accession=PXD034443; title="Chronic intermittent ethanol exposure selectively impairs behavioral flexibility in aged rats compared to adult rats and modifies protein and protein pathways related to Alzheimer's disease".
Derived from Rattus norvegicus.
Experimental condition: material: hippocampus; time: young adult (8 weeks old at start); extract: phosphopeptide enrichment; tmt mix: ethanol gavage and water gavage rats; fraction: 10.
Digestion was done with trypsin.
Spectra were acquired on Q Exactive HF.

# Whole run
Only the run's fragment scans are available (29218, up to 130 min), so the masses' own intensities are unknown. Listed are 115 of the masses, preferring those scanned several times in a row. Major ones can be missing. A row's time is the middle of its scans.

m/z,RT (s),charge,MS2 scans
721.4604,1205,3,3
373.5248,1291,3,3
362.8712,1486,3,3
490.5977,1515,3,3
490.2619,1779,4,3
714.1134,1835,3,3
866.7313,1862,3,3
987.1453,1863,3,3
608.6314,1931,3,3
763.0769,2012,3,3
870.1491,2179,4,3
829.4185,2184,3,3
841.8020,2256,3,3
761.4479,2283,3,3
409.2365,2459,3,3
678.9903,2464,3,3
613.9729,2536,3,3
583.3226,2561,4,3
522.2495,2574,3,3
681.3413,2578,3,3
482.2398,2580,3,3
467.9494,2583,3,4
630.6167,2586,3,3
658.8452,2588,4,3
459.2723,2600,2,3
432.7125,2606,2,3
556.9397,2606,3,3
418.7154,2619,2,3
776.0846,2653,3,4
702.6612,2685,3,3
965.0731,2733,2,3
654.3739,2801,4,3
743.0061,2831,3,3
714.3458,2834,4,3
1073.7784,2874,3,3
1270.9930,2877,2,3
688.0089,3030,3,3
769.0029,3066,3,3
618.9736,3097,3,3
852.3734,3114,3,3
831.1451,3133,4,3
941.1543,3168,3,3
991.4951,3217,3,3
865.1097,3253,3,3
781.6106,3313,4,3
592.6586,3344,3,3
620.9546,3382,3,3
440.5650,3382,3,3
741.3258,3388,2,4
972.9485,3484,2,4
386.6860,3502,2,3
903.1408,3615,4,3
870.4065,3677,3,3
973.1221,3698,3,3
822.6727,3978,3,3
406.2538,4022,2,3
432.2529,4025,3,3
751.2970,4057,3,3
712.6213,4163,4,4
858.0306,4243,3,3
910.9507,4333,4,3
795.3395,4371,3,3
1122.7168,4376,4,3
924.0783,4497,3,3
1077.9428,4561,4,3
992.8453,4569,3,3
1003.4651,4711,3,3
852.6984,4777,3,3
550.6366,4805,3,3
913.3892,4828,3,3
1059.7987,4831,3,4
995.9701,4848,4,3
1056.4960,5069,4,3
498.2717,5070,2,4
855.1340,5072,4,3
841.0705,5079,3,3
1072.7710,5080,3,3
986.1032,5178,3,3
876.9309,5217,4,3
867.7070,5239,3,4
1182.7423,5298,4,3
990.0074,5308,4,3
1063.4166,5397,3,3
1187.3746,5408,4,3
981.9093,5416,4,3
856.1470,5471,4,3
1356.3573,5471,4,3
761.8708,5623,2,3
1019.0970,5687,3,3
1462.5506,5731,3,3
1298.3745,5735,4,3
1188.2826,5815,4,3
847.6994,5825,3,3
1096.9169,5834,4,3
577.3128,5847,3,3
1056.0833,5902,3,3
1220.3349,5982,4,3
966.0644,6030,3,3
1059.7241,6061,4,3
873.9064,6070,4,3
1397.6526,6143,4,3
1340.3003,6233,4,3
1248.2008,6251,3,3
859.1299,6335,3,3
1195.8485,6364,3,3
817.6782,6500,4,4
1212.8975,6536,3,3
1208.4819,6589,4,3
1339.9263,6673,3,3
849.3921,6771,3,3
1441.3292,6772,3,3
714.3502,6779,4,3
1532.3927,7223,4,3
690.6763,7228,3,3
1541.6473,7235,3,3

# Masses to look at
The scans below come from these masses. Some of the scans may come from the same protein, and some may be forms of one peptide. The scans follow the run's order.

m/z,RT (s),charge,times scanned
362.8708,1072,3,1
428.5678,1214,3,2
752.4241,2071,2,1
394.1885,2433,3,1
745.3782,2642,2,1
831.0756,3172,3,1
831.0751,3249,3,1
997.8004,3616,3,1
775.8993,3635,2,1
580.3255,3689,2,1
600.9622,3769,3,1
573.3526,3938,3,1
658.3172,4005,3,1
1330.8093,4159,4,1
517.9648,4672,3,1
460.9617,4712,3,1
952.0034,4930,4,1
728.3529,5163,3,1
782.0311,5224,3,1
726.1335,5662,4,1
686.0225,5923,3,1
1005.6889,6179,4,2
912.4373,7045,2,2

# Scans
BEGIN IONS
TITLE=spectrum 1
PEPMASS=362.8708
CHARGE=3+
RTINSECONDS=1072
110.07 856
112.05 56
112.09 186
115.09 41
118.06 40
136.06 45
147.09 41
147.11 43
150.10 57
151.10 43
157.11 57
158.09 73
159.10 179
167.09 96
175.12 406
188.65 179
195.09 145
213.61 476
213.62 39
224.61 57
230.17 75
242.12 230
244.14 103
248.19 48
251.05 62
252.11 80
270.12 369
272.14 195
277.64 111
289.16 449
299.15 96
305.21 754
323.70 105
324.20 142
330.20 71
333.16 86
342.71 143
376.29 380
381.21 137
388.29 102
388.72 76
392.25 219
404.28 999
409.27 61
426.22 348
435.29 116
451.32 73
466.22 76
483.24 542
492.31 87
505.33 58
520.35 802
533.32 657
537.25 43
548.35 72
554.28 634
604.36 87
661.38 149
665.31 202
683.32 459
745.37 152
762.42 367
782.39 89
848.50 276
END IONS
What each peak is: 175.12 y1 +R; 289.16 y2 +N; 426.22 y3 +H; 213.61 y3^2; 483.24 y4 +G; 242.12 y4^2; 554.28 y5 +A; 277.64 y5^2; 683.32 y6 +E; 404.28 b1 +(tmtpro)-V; 533.32 b2 +E; 604.36 b3 +A; 661.38 b4 +G; 157.11 y1-18; 158.09 y1-17; 272.14 y2-17; 466.22 y4-17; 537.25 y5-17; 665.31 y6-18; 333.16 y6-18^2; 376.29 a1; 505.33 a2; 167.09 internal GH-28; 195.09 internal GH; 252.11 internal HN; 110.07 H immonium; 112.09 R-17 immonium; 305.21 tag ion
Assignment: (tmtpro)-VEAGHNR (confidence 0.99)
Source protein: Golgin A3 (Golga3, D3ZLD5)

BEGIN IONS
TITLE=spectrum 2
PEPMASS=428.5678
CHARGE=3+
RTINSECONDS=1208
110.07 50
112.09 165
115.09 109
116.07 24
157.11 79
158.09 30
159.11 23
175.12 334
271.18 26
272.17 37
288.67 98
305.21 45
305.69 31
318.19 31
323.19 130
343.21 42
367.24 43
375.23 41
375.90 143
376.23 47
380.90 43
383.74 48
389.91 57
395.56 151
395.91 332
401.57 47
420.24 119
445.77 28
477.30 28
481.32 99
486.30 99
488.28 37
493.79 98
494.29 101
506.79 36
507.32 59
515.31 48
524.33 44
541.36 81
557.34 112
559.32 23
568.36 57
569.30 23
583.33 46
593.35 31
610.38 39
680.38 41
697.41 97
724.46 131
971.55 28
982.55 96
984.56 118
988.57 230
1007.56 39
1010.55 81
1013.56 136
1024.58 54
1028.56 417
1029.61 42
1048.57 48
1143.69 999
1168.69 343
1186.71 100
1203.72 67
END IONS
What each peak is: 175.12 y1 +R; 541.36 y4 +PLR; 271.18 y4^2; 420.24 b1 +(tmtpro)-D; 288.67 b2^2 +R; 157.11 y1-18; 158.09 y1-17; 524.33 y4-17; 610.38 y5-98; 305.69 y5-98^2; 383.74 y6-98^2; 559.32 b2-17; 323.19 b3-98^2; 395.91 prec-98^3; 112.09 R-17 immonium; 305.21 tag ion
Assignment: (tmtpro)-DRS(ph)PLRR (confidence 0.98)
Source protein: RNA-binding protein 14 (Rbm14, M0R9Q1)

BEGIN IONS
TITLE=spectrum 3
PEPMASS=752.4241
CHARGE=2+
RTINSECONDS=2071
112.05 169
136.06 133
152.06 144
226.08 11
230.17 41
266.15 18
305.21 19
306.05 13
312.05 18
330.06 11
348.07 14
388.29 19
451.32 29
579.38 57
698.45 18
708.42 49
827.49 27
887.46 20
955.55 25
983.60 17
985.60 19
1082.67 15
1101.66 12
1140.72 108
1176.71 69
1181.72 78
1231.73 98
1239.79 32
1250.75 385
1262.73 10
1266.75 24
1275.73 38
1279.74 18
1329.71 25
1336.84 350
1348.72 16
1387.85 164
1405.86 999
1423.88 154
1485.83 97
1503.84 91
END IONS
What each peak is: 451.32 y1 +K(tmtpro); 579.38 y2 +Q; 708.42 y3 +E; 1140.72 y4 +K(tmtpro); 1503.84 prec; 305.21 tag ion
Assignment: (ac)-M(ox)SSK(tmtpro)EQK(tmtpro) (confidence 0.50); else other (confidence 0.50)
Source protein: XLR/SYCP3/FAM9 domain-containing protein (Xlr5c, M0R9I7), if the peptide is right

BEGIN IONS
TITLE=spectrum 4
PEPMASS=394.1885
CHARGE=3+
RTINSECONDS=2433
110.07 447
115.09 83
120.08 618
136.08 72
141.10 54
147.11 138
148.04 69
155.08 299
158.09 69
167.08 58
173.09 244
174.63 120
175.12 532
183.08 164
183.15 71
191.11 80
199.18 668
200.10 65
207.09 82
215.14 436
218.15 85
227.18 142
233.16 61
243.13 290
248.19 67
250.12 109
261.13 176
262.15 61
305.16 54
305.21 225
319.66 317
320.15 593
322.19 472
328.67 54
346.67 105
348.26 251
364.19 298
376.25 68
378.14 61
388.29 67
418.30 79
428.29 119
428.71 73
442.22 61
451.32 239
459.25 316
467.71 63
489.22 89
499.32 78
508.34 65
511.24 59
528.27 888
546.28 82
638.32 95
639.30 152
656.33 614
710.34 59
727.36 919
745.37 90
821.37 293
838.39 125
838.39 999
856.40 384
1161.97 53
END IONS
What each peak is: 175.12 y1 +R; 376.25 b1 +(tmtpro)-A; 638.32 b3 +M(ox)D; 158.09 y1-17; 348.26 a1; 110.07 H immonium; 305.21 tag ion
Assignment: (tmtpro)-AM(ox)DAC(cam)HR (confidence 0.85); else other (confidence 0.15)
Source protein: WD repeat-containing protein 81 (Wdr81, D4A929)

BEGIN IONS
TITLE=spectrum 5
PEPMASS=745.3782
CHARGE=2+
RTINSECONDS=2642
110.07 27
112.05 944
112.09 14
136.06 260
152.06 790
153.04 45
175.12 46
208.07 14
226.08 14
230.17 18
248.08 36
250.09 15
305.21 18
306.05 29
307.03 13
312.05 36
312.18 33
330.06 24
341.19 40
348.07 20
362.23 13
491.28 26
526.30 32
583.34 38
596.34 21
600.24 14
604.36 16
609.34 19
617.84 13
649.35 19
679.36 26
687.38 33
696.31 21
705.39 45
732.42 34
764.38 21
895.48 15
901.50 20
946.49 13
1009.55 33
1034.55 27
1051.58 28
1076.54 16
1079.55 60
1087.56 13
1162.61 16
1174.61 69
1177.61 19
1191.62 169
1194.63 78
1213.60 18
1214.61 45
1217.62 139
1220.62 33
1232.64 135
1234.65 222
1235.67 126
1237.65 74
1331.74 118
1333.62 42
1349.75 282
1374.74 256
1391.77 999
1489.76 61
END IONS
What each peak is: 175.12 y1 +R; 362.23 b1 +(tmtpro)-G; 491.28 b2 +E; 604.36 b3 +L; 732.42 b4 +Q; 895.48 b5 +Y; 1051.58 b6 +R; 526.30 b6^2; 341.19 y3-98; 901.50 y7-98; 1034.55 b6-17; 609.34 b8-98^2; 112.09 R-17 immonium; 305.21 tag ion
Assignment: (tmtpro)-GELQYRPS(ph)R (confidence 0.90)
Source protein: TBC1 domain family, member 10b (Predicted) (Tbc1d10b, A6I9M3)

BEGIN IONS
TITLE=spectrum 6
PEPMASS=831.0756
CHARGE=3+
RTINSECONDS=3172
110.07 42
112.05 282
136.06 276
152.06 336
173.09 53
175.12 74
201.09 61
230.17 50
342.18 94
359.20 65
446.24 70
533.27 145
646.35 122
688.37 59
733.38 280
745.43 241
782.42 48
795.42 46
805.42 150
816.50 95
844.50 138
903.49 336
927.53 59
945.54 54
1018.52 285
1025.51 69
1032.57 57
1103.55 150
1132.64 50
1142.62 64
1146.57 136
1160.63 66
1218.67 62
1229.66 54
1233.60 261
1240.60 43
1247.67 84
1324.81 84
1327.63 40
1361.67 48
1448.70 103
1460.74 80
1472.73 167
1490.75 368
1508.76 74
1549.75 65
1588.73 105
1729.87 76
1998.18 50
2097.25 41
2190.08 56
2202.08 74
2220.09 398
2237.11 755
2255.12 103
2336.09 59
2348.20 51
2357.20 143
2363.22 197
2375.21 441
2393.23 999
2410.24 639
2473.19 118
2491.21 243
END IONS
What each peak is: 175.12 y1 +R; 359.20 y3 +PS; 446.24 y4 +S; 533.27 y5 +S; 646.35 y6 +L; 733.38 y7 +S; 903.49 y9 +VA; 1018.52 y10 +D; 1146.57 y11 +Q; 1233.60 y12 +S; 1361.67 y13 +Q; 1448.70 y14 +S; 1549.75 y15 +T; 1588.73 b11; 342.18 y3-17; 745.43 b4-98; 844.50 b5-98; 945.54 b6-98; 1025.51 b6-18; 1032.57 b7-98; 1160.63 b8-98; 1240.60 b8-18; 1247.67 b9-98; 1327.63 b9-18; 688.37 b10-98^2; 1490.75 b11-98; 2491.21 prec
Assignment: (tmtpro)-RQSS(ph)VTSQSQDVASLSSPSR (confidence 0.60); else (tmtpro)-RQS(ph)SVTSQSQDVASLSSPSR (confidence 0.35)
Same sequence; the site is what is uncertain.
Source protein: Isoform WB of Plasma membrane calcium-transporting ATPase 2 (Atp2b2, P11506-1)

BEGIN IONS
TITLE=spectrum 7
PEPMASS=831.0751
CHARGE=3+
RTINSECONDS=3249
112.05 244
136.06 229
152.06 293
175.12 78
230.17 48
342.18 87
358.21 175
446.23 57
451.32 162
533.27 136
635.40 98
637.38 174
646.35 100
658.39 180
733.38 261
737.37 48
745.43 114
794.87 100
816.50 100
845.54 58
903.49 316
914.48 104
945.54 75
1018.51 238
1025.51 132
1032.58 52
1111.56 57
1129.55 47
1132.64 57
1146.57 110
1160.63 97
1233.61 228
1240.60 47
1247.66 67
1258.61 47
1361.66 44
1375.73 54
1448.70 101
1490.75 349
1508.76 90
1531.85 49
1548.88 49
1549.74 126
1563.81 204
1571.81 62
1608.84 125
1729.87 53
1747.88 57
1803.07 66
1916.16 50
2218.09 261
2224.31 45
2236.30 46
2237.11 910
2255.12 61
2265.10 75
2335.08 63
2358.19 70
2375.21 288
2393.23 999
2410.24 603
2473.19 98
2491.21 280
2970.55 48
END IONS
What each peak is: 175.12 y1 +R; 446.23 y4 +SPS; 533.27 y5 +S; 646.35 y6 +L; 733.38 y7 +S; 903.49 y9 +VA; 1018.51 y10 +D; 1146.57 y11 +Q; 1233.61 y12 +S; 1361.66 y13 +Q; 1448.70 y14 +S; 1549.74 y15 +T; 1258.61 b8; 794.87 b11^2 +SQD; 342.18 y3-17; 1129.55 y11-17; 658.39 b3-98; 745.43 b4-98; 945.54 b6-98; 1025.51 b6-18; 1032.58 b7-98; 1160.63 b8-98; 1240.60 b8-18; 1247.66 b9-98; 1375.73 b10-98; 1490.75 b11-98; 1747.88 b14-98; 2491.21 prec
Assignment: (tmtpro)-RQS(ph)SVTSQSQDVASLSSPSR (confidence 0.50); else (tmtpro)-RQSS(ph)VTSQSQDVASLSSPSR (confidence 0.45)
Same sequence; the site is what is uncertain.
Source protein: Isoform WB of Plasma membrane calcium-transporting ATPase 2 (Atp2b2, P11506-1)

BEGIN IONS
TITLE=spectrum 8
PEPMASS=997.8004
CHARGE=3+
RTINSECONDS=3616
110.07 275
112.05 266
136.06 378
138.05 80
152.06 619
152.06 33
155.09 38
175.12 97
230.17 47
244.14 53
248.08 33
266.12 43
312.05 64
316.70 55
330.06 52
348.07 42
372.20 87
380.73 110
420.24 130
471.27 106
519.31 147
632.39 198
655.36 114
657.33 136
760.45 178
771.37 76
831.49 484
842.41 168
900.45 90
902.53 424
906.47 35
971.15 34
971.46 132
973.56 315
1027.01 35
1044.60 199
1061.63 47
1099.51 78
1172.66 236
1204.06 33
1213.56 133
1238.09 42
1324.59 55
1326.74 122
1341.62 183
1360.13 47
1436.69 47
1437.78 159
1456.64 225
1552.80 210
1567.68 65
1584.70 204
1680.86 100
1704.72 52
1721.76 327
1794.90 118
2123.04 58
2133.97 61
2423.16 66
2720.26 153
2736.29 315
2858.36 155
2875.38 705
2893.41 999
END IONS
What each peak is: 175.12 y1 +R; 420.24 b1 +(tmtpro)-D; 519.31 b2 +V; 632.39 b3 +L; 760.45 b4 +Q; 831.49 b5 +A; 902.53 b6 +A; 973.56 b7 +A; 1044.60 b8 +A; 1172.66 b9 +Q; 655.36 b10^2 +H; 1437.78 b11 +Q; 1552.80 b12 +D; 1680.86 b13 +Q; 1794.90 b14 +N; 2123.04 b17 +QEA; 2423.16 b20 +NGE; 244.14 y2-98; 372.20 y3-98; 471.27 y4-98; 657.33 y6-98; 771.37 y7-98; 842.41 y8-98; 971.46 y9-98; 1099.51 y10-98; 1213.56 y11-98; 1341.62 y12-98; 1456.64 y13-98; 1584.70 y14-98; 1721.76 y15-98; 2133.97 y20-98; 266.12 internal QH; 110.07 H immonium
Assignment: (tmtpro)-DVLQAAAAQHQDQNQEANGEVQS(ph)R (confidence 0.99)
Source protein: Golgin A3 (Golga3, D3ZLD5)

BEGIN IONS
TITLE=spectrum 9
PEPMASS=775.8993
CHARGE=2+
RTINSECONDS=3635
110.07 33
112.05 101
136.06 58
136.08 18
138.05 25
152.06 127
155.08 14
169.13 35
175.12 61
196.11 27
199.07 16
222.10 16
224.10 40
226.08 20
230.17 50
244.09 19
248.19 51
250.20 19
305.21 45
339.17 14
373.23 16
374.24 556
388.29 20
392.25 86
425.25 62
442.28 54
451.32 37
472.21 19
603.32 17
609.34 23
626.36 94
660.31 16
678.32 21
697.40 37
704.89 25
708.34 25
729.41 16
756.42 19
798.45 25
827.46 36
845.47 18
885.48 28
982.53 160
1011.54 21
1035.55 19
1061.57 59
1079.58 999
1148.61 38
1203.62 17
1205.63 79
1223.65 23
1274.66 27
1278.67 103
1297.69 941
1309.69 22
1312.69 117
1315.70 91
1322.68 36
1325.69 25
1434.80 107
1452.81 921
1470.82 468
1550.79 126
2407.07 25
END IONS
What each peak is: 175.12 y1 +R; 442.28 y4 +PGL; 626.36 y6 +PS; 697.40 y7 +A; 798.45 y8 +T; 885.48 y9 +S; 982.53 y10 +P; 1079.58 y11 +P; 472.21 b1 +(tmtpro)-S(ph); 425.25 y4-17; 609.34 y6-17; 1061.57 y11-18; 756.42 b5-98; 827.46 b6-98; 1011.54 b8-98; 1550.79 prec; 339.17 internal PSPG; 305.21 tag ion
Assignment: (tmtpro)-S(ph)PPSTAPSPGLR (confidence 0.99)
Source protein: Lemur tyrosine kinase 3 (Lmtk3, A0ABK0M1V4)

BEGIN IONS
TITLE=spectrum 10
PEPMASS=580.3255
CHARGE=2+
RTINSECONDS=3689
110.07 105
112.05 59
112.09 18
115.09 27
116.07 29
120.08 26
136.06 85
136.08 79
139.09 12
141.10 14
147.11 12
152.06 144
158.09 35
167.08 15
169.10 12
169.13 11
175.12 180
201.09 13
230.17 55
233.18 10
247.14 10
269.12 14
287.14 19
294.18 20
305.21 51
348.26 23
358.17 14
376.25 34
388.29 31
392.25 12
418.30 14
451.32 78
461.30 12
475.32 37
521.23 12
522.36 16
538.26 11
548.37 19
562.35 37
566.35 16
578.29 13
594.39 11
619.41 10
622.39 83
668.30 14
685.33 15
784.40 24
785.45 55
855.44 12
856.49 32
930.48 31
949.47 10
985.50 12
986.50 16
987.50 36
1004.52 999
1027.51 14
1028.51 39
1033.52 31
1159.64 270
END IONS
What each peak is: 175.12 y1 +R; 538.26 y4 +YAE; 685.33 y5 +F; 784.40 y6 +V; 376.25 b1 +(tmtpro)-A; 475.32 b2 +V; 622.39 b3 +F; 785.45 b4 +Y; 856.49 b5 +A; 158.09 y1-17; 287.14 y2-17; 358.17 y3-17; 521.23 y4-17; 668.30 y5-17; 348.26 a1; 594.39 a3; 1159.64 prec; 112.09 R-17 immonium; 120.08 F immonium; 136.08 Y immonium; 305.21 tag ion
Assignment: (tmtpro)-AVFYAER (confidence 0.99)
Source protein: Neurobeachin (Nbea, A0A8I6AP41)

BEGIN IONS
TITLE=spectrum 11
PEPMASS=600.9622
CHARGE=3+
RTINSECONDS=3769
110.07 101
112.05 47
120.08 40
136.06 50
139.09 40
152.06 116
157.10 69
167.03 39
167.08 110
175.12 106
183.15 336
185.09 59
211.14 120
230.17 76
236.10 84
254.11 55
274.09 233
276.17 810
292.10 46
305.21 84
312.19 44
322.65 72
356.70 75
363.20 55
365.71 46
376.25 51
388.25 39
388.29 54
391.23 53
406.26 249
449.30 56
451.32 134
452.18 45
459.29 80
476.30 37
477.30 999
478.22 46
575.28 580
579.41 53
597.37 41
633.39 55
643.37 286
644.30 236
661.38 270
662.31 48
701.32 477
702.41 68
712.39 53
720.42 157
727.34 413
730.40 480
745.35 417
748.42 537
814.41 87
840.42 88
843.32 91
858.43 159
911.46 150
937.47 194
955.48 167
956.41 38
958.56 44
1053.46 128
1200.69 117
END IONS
What each peak is: 175.12 y1 +R; 276.17 y2 +T; 478.22 y4 +SD; 575.28 y5 +P; 843.32 y7 +TS(ph); 956.41 y8 +L; 1053.46 y9 +P; 406.26 b1 +(tmtpro)-T; 477.30 b2 +A; 661.38 b4 +PS; 748.42 b5 +S; 958.56 b7 +PL; 644.30 y6-98; 322.65 y6-98^2; 745.35 y7-98; 858.43 y8-98; 955.48 y9-98; 459.29 b2-18; 643.37 b4-18; 730.40 b5-18; 449.30 a2; 633.39 a4; 720.42 a5; 157.10 internal PS-28; 167.08 internal PS-18; 183.15 internal PL-28; 185.09 internal PS; 211.14 internal PL; 312.19 internal PLT; 305.21 tag ion
Assignment: (tmtpro)-TAPSSPLTS(ph)PSDTR (confidence 0.95)
Source protein: Testis expressed 2 (Tex2, G3V9L1)

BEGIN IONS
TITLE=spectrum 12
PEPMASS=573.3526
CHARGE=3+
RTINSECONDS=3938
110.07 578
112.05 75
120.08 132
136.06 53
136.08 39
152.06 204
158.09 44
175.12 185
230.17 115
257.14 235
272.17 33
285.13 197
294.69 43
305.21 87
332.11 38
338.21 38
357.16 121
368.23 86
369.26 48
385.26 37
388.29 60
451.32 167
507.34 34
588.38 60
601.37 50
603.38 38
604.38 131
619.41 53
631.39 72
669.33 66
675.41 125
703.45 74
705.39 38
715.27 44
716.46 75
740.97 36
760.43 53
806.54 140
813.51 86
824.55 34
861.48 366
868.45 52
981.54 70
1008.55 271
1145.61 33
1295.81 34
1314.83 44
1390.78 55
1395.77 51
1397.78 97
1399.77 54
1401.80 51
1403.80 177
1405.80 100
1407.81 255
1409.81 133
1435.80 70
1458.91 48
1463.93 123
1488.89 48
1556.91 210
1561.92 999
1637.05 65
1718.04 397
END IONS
What each peak is: 175.12 y1 +R; 705.39 y7; 868.45 y8 +Y; 981.54 y9 +I; 369.26 b1^2 +(tmtpro)-K(tmtpro); 507.34 b3^2 +IY; 601.37 b5^2 +ST; 1314.83 b6 +L; 158.09 y1-17; 1718.04 prec; 136.08 Y immonium; 305.21 tag ion
Assignment: (tmtpro)-K(tmtpro)IYSTLAGTR (confidence 0.90)
Source protein: Electrogenic aspartate/glutamate antiporter SLC25A12, mitochondrial (Slc25a12, F1LX07)

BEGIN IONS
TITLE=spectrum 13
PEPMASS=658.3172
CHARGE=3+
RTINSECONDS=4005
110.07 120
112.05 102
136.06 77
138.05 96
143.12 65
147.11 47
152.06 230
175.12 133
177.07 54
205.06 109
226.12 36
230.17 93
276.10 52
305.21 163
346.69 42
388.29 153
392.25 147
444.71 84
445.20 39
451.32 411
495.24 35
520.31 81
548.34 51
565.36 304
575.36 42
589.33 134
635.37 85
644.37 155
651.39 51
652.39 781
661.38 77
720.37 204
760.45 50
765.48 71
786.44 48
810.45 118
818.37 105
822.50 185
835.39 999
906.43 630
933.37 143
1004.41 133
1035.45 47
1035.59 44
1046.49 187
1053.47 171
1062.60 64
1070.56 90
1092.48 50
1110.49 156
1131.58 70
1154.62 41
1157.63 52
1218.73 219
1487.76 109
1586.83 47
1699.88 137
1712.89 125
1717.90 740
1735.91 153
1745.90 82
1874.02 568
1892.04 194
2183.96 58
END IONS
What each peak is: 451.32 y1 +K(tmtpro); 565.36 y2 +N; 652.39 y3 +S; 765.48 y4 +L; 822.50 y5 +G; 392.25 b1 +(tmtpro)-S; 520.31 b2 +Q; 933.37 b5 +S(ph)MD; 1004.41 b6 +A; 548.34 y2-17; 635.37 y3-17; 589.33 b3-98; 720.37 b4-98; 835.39 b5-98; 906.43 b6-98; 1053.47 b7-98; 1110.49 b8-98; 177.07 internal M(ox)G-28; 205.06 internal M(ox)G; 276.10 internal AM(ox)G; 305.21 tag ion
Assignment: (tmtpro)-SQS(ph)MDAM(ox)GLSNK(tmtpro) (confidence 0.99)
Source protein: RAP1, GTPase activating protein 1, isoform CRA_a (Rap1gap, A6ITE4)

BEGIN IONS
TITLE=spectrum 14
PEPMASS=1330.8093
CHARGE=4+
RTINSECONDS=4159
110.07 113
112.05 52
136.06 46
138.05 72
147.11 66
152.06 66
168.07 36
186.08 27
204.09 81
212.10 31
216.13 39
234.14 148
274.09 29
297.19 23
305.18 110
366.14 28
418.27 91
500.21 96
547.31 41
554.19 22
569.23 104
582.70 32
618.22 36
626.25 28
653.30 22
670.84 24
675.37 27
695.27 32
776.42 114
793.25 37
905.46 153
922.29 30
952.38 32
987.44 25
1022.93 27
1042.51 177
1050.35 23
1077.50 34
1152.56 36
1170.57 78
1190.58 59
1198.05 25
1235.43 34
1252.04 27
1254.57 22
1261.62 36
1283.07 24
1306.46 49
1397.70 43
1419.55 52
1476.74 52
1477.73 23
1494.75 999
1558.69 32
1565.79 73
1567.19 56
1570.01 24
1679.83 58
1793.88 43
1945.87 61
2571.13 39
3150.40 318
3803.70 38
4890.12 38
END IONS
What each peak is: none made
Assignment: none found

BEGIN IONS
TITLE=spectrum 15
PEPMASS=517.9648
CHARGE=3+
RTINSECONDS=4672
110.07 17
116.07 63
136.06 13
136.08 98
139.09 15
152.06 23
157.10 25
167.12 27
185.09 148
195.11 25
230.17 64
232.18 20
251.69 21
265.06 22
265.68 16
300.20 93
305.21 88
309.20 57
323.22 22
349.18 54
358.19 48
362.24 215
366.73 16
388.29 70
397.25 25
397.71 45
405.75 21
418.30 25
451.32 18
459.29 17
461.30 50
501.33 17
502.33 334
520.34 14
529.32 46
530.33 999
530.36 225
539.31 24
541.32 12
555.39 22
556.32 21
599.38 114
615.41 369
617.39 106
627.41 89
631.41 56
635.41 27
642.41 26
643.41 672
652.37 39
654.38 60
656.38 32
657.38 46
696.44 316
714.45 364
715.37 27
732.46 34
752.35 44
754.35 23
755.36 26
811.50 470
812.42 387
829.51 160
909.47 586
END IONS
What each peak is: 116.07 y1 +P; 715.37 y3 +K(tmtpro)S(ph); 358.19 y3^2; 812.42 y4 +P; 909.47 y5 +P; 362.24 b1 +(tmtpro)-G; 459.29 b2 +P; 530.33 b3 +A; 643.41 b4 +L; 635.41 b7^2 +PPK(tmtpro); 185.09 y2-98; 265.06 y2-18; 617.39 y3-98; 309.20 y3-98^2; 349.18 y3-18^2; 714.45 y4-98; 397.71 y4-18^2; 811.50 y5-98; 502.33 a3; 615.41 a4; 167.12 internal PP-28; 195.11 internal PP; 530.36 internal PK(tmtpro); 627.41 internal PPK(tmtpro); 305.21 tag ion
Assignment: (tmtpro)-GPALPPK(tmtpro)S(ph)P (confidence 0.99)
Source protein: Outer kinetochore KNL1 complex subunit ZWINT (Zwint, Q8VIL3)

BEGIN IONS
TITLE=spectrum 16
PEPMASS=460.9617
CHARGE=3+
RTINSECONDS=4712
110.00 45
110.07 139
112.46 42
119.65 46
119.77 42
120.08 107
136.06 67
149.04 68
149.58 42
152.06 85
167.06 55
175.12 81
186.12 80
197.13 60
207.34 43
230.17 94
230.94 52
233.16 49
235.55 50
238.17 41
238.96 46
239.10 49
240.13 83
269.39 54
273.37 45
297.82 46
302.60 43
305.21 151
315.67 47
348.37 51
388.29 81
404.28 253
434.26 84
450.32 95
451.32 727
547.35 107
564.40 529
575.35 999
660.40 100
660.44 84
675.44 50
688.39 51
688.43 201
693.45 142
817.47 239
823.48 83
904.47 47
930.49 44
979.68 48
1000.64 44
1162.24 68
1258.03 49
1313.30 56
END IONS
What each peak is: 451.32 y1 +K(tmtpro); 564.40 y2 +I; 693.45 y3 +E; 404.28 b1 +(tmtpro)-V; 575.35 b3 +GN; 688.43 b4 +I; 817.47 b5 +E; 675.44 y3-18; 547.35 a3; 305.21 tag ion
Assignment: (tmtpro)-VGNIEIK(tmtpro) (confidence 0.95)
Source protein: Actin-related protein 2 (Actr2, Q5M7U6)

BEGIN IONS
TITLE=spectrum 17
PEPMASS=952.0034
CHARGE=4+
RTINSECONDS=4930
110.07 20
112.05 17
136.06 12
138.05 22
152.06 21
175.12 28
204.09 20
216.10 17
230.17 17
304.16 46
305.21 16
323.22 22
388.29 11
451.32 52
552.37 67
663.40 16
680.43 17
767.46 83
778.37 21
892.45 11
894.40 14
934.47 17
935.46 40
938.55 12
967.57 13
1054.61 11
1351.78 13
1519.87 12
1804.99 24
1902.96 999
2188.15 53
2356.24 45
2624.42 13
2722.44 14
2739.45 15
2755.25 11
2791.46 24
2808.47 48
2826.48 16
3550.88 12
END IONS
What each peak is: 451.32 y1 +K(tmtpro); 552.37 y2 +T; 680.43 y3 +Q; 767.46 y4 +S; 967.57 y6 +SI; 1054.61 y7 +S; 1351.78 y10 +PSI; 1519.87 y12 +PA; 663.40 y3-17; 2188.15 b14-98; 2356.24 b16-98; 110.07 H immonium; 305.21 tag ion
Assignment: (tmtpro)-SQESLTEHPS(ph)EMLK(tmtpro)PAPSISSISQTK(tmtpro) (confidence 0.30); else (tmtpro)-SQES(ph)LTEHPSEMLK(tmtpro)PAPSISSISQTK(tmtpro) (confidence 0.30); else (tmtpro)-S(ph)QESLTEHPSEMLK(tmtpro)PAPSISSISQTK(tmtpro) (confidence 0.10); else (tmtpro)-SQESLT(ph)EHPSEMLK(tmtpro)PAPSISSISQTK(tmtpro) (confidence 0.10)
Same sequence; the site is what is uncertain.
Source protein: Neurobeachin (Nbea, A0A8I6AP41)

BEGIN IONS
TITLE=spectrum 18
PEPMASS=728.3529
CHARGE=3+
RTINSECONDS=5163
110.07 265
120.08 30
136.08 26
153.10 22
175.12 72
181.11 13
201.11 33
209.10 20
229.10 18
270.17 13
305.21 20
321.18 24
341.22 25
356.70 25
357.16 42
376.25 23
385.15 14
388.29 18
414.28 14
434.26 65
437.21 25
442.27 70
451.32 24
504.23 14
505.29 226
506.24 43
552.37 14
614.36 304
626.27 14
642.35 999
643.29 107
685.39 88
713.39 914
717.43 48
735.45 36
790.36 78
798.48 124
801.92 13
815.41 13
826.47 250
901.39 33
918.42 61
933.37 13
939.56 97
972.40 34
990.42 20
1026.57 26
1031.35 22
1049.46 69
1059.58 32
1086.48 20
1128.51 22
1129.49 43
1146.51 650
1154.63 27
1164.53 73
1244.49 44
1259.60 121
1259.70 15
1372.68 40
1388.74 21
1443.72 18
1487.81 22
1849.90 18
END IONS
What each peak is: 175.12 y1 +R; 437.21 y3 +FD; 1244.49 y9; 434.26 b1 +(tmtpro)-E; 505.29 b2 +A; 642.35 b3 +H; 713.39 b4 +A; 826.47 b5 +I; 939.56 b6 +L; 506.24 y4-98; 643.29 y5-98; 790.36 y6-98; 918.42 y7-98; 1049.46 y8-98; 1146.51 y9-98; 1259.60 y10-98; 1372.68 y11-98; 1443.72 y12-98; 614.36 a3; 685.39 a4; 798.48 a5; 181.11 internal AH-28; 201.11 internal PM-28; 209.10 internal AH; 229.10 internal PM; 357.16 internal PMQ; 504.23 internal PMQF; 110.07 H immonium; 120.08 F immonium; 305.21 tag ion
Assignment: (tmtpro)-EAHAILPMQFHS(ph)FDR (confidence 0.99)
Source protein: Neurobeachin (Nbea, A0A8I6AP41)

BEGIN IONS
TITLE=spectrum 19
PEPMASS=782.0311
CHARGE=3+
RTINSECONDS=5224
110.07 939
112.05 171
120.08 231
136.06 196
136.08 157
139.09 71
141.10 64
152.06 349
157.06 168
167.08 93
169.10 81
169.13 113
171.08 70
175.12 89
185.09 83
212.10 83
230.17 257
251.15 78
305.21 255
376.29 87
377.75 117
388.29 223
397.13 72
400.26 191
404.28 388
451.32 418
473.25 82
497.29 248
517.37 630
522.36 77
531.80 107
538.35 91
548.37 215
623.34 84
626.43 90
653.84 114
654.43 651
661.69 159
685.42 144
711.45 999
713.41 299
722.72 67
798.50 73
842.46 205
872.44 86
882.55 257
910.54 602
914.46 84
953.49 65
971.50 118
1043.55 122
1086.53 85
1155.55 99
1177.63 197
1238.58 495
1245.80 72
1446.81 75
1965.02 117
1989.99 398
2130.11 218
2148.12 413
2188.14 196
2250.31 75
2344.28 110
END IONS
What each peak is: 713.41 y3 +K(tmtpro)DF; 842.46 y4 +E; 971.50 y5 +E; 1086.53 y6 +D; 404.28 b1 +(tmtpro)-V; 517.37 b2 +L; 654.43 b3 +H; 711.45 b4 +G; 910.54 b6 +AQ; 953.49 y5-18; 1155.55 y7-98; 497.29 b7-98^2; 376.29 a1; 626.43 a3; 882.55 a6; 251.15 internal LH; 110.07 H immonium; 120.08 F immonium; 305.21 tag ion
Assignment: (tmtpro)-VLHGAQT(ph)S(ph)DEEK(tmtpro)DF (confidence 0.99)
Source protein: SRA stem-loop-interacting RNA-binding protein, mitochondrial (Slirp, D4A4W6)

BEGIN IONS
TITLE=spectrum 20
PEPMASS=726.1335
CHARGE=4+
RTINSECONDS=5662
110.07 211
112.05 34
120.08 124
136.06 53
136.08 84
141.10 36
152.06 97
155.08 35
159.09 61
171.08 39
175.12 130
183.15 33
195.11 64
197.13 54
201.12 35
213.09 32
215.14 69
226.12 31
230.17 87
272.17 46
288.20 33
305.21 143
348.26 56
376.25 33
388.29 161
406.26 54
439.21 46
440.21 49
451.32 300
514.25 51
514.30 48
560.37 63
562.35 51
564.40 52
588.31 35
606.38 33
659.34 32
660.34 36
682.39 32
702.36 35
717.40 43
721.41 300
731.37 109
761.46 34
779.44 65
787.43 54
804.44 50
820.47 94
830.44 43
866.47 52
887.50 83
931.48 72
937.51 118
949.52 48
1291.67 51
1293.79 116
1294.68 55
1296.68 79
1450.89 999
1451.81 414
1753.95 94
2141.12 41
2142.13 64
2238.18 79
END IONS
What each peak is: 175.12 y1 +R; 288.20 y2 +L; 514.30 y4 +PE; 439.21 y7^2 +PVS(ph); 406.26 b1 +(tmtpro)-T; 606.38 b3 +LS; 721.41 b4 +D; 820.47 b5 +V; 949.52 b6 +E; 1753.95 b10; 682.39 y6-98; 779.44 y7-98; 866.47 y8-98; 937.51 y9-98; 804.44 b9-17^2; 305.21 tag ion
Assignment: (tmtpro)-TLSDVEDQK(tmtpro)ELASPVS(ph)PELR (confidence 0.99)
Source protein: E3 ubiquitin-protein ligase UBR4 (Ubr4, Q2TL32)

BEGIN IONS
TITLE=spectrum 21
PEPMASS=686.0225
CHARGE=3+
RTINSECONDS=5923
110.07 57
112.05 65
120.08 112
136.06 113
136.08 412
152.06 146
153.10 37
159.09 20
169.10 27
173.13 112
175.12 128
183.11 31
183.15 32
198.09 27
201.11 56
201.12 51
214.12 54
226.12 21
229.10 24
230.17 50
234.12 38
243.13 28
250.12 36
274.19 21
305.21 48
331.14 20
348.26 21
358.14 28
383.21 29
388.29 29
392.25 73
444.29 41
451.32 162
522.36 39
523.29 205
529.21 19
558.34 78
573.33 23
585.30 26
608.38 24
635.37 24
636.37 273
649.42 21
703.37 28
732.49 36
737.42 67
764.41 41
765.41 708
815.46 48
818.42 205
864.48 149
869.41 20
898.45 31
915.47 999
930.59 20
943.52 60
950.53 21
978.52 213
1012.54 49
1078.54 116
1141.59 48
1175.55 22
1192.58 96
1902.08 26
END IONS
What each peak is: 175.12 y1 +R; 274.19 y2 +V; 444.29 y4 +GI; 558.34 y5 +N; 818.42 y7 +ME; 915.47 y8 +P; 1078.54 y9 +Y; 1192.58 y10 +N; 392.25 b1 +(tmtpro)-S; 523.29 b2 +M; 636.37 b3 +L; 765.41 b4 +E; 864.48 b5 +V; 978.52 b6 +N; 1141.59 b7 +Y; 898.45 y8-17; 1175.55 y10-17; 608.38 a3; 737.42 a4; 950.53 a6; 201.11 internal PM-28; 214.12 internal VN; 229.10 internal PM; 243.13 internal LE; 358.14 internal PME; 529.21 internal PMENG; 136.08 Y immonium; 305.21 tag ion
Assignment: (tmtpro)-SMLEVNYPMENGIVR (confidence 0.99)
Source protein: Actin-related protein 2 (Actr2, Q5M7U6)

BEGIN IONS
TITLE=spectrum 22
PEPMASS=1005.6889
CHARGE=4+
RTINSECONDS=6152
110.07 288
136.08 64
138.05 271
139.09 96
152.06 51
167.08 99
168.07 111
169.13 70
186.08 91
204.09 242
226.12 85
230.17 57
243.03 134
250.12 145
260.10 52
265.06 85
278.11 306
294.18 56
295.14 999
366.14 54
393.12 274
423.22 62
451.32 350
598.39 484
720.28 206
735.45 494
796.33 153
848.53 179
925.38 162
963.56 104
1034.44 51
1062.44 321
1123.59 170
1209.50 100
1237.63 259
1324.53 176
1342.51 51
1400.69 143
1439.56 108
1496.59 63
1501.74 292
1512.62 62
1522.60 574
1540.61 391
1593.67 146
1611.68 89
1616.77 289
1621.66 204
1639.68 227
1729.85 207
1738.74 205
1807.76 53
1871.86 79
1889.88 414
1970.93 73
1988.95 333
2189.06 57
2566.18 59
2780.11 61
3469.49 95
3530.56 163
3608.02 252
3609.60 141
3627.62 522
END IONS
What each peak is: none made
Assignment: unidentified

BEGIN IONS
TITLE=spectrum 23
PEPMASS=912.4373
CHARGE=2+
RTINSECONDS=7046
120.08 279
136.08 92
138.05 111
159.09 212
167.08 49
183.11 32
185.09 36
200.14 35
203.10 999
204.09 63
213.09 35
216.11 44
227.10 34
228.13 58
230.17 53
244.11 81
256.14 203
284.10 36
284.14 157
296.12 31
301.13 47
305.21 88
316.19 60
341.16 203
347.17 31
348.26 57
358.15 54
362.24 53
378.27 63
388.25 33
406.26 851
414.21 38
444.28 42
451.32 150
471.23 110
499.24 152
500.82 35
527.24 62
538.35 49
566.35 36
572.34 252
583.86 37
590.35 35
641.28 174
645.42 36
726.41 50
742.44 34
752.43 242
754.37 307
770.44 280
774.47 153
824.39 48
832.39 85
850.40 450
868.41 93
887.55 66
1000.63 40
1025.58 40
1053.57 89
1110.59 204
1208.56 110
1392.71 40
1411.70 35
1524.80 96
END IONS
What each peak is: 203.10 y2 +PS; 316.19 y3 +L; 406.26 b1 +(tmtpro)-T; 868.41 b5; 1208.56 b8 +PWG; 185.09 y2-18; 572.34 b3-98; 770.44 b5-98; 850.40 b5-18; 1053.57 b7-98; 1110.59 b8-98; 378.27 a1; 200.14 internal NL-28; 216.11 internal WG-28; 228.13 internal NL; 244.11 internal WG; 256.14 internal PW-28; 284.14 internal PW; 301.13 internal WN; 341.16 internal PWG; 358.15 internal GWN; 414.21 internal WNL; 471.23 internal GWNL; 527.24 internal PWGW; 641.28 internal PWGWN; 754.37 internal PWGWNL; 159.09 W immonium; 305.21 tag ion
Assignment: (tmtpro)-TPS(ph)PTPWGWNLPS (confidence 0.70); else (tmtpro)-TPSPT(ph)PWGWNLPS (confidence 0.20)
Same sequence; the site is what is uncertain.
Source protein: RCG46703 (rCG_46703, A6IXH2)

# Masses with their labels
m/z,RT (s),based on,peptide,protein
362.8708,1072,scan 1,(tmtpro)-VEAGHNR,Golga3
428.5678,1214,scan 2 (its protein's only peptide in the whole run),(tmtpro)-DRS(ph)PLRR,Rbm14 (rests on one peptide)
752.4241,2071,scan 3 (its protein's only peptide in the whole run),(ac)-M(ox)SSK(tmtpro)EQK(tmtpro) (uncertain),"Xlr5c, if the peptide is right (rests on one peptide)"
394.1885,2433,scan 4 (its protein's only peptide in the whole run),(tmtpro)-AM(ox)DAC(cam)HR,Wdr81 (rests on one peptide)
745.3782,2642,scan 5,(tmtpro)-GELQYRPS(ph)R,Tbc1d10b
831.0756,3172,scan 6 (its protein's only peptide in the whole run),(tmtpro)-RQSS(ph)VTSQSQDVASLSSPSR (site uncertain),Atp2b2 (rests on one peptide)
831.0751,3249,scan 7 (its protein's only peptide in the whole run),(tmtpro)-RQS(ph)SVTSQSQDVASLSSPSR (site uncertain),Atp2b2 (rests on one peptide)
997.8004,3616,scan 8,(tmtpro)-DVLQAAAAQHQDQNQEANGEVQS(ph)R,Golga3
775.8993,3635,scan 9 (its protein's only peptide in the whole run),(tmtpro)-S(ph)PPSTAPSPGLR,Lmtk3 (rests on one peptide)
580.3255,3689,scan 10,(tmtpro)-AVFYAER,Nbea
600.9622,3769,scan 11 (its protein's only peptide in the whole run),(tmtpro)-TAPSSPLTS(ph)PSDTR,Tex2 (rests on one peptide)
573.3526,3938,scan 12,(tmtpro)-K(tmtpro)IYSTLAGTR,Slc25a12
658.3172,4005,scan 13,(tmtpro)-SQS(ph)MDAM(ox)GLSNK(tmtpro),Rap1gap
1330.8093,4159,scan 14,unlabelled,-
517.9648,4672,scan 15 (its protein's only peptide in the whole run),(tmtpro)-GPALPPK(tmtpro)S(ph)P,Zwint (rests on one peptide)
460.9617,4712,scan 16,(tmtpro)-VGNIEIK(tmtpro),Actr2
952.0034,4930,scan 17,(tmtpro)-SQESLTEHPS(ph)EMLK(tmtpro)PAPSISSISQTK(tmtpro) (site uncertain),Nbea
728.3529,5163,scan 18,(tmtpro)-EAHAILPMQFHS(ph)FDR,Nbea
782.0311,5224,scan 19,(tmtpro)-VLHGAQT(ph)S(ph)DEEK(tmtpro)DF,Slirp
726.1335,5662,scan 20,(tmtpro)-TLSDVEDQK(tmtpro)ELASPVS(ph)PELR,Ubr4
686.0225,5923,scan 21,(tmtpro)-SMLEVNYPMENGIVR,Actr2
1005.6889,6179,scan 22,unlabelled,-
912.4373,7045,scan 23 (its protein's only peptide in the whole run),(tmtpro)-TPS(ph)PTPWGWNLPS (site uncertain),RCG46703 (A6IXH2) (rests on one peptide)

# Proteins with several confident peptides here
- Scans 1 and 8: 2 peptides of Golgin A3 (Golga3, D3ZLD5). These scans cover residues 359-382 and 1196-1202 of its 1487 residues.
- Scans 10, 17 and 18: 3 peptides of Neurobeachin (Nbea, A0A8I6AP41). These scans cover residues 1703-1728, 1764-1778 and 2344-2350 of its 2956 residues.
- Scans 16 and 21: 2 peptides of Actin-related protein 2 (Actr2, Q5M7U6). These scans cover residues 47-53 and 66-80 of its 394 residues.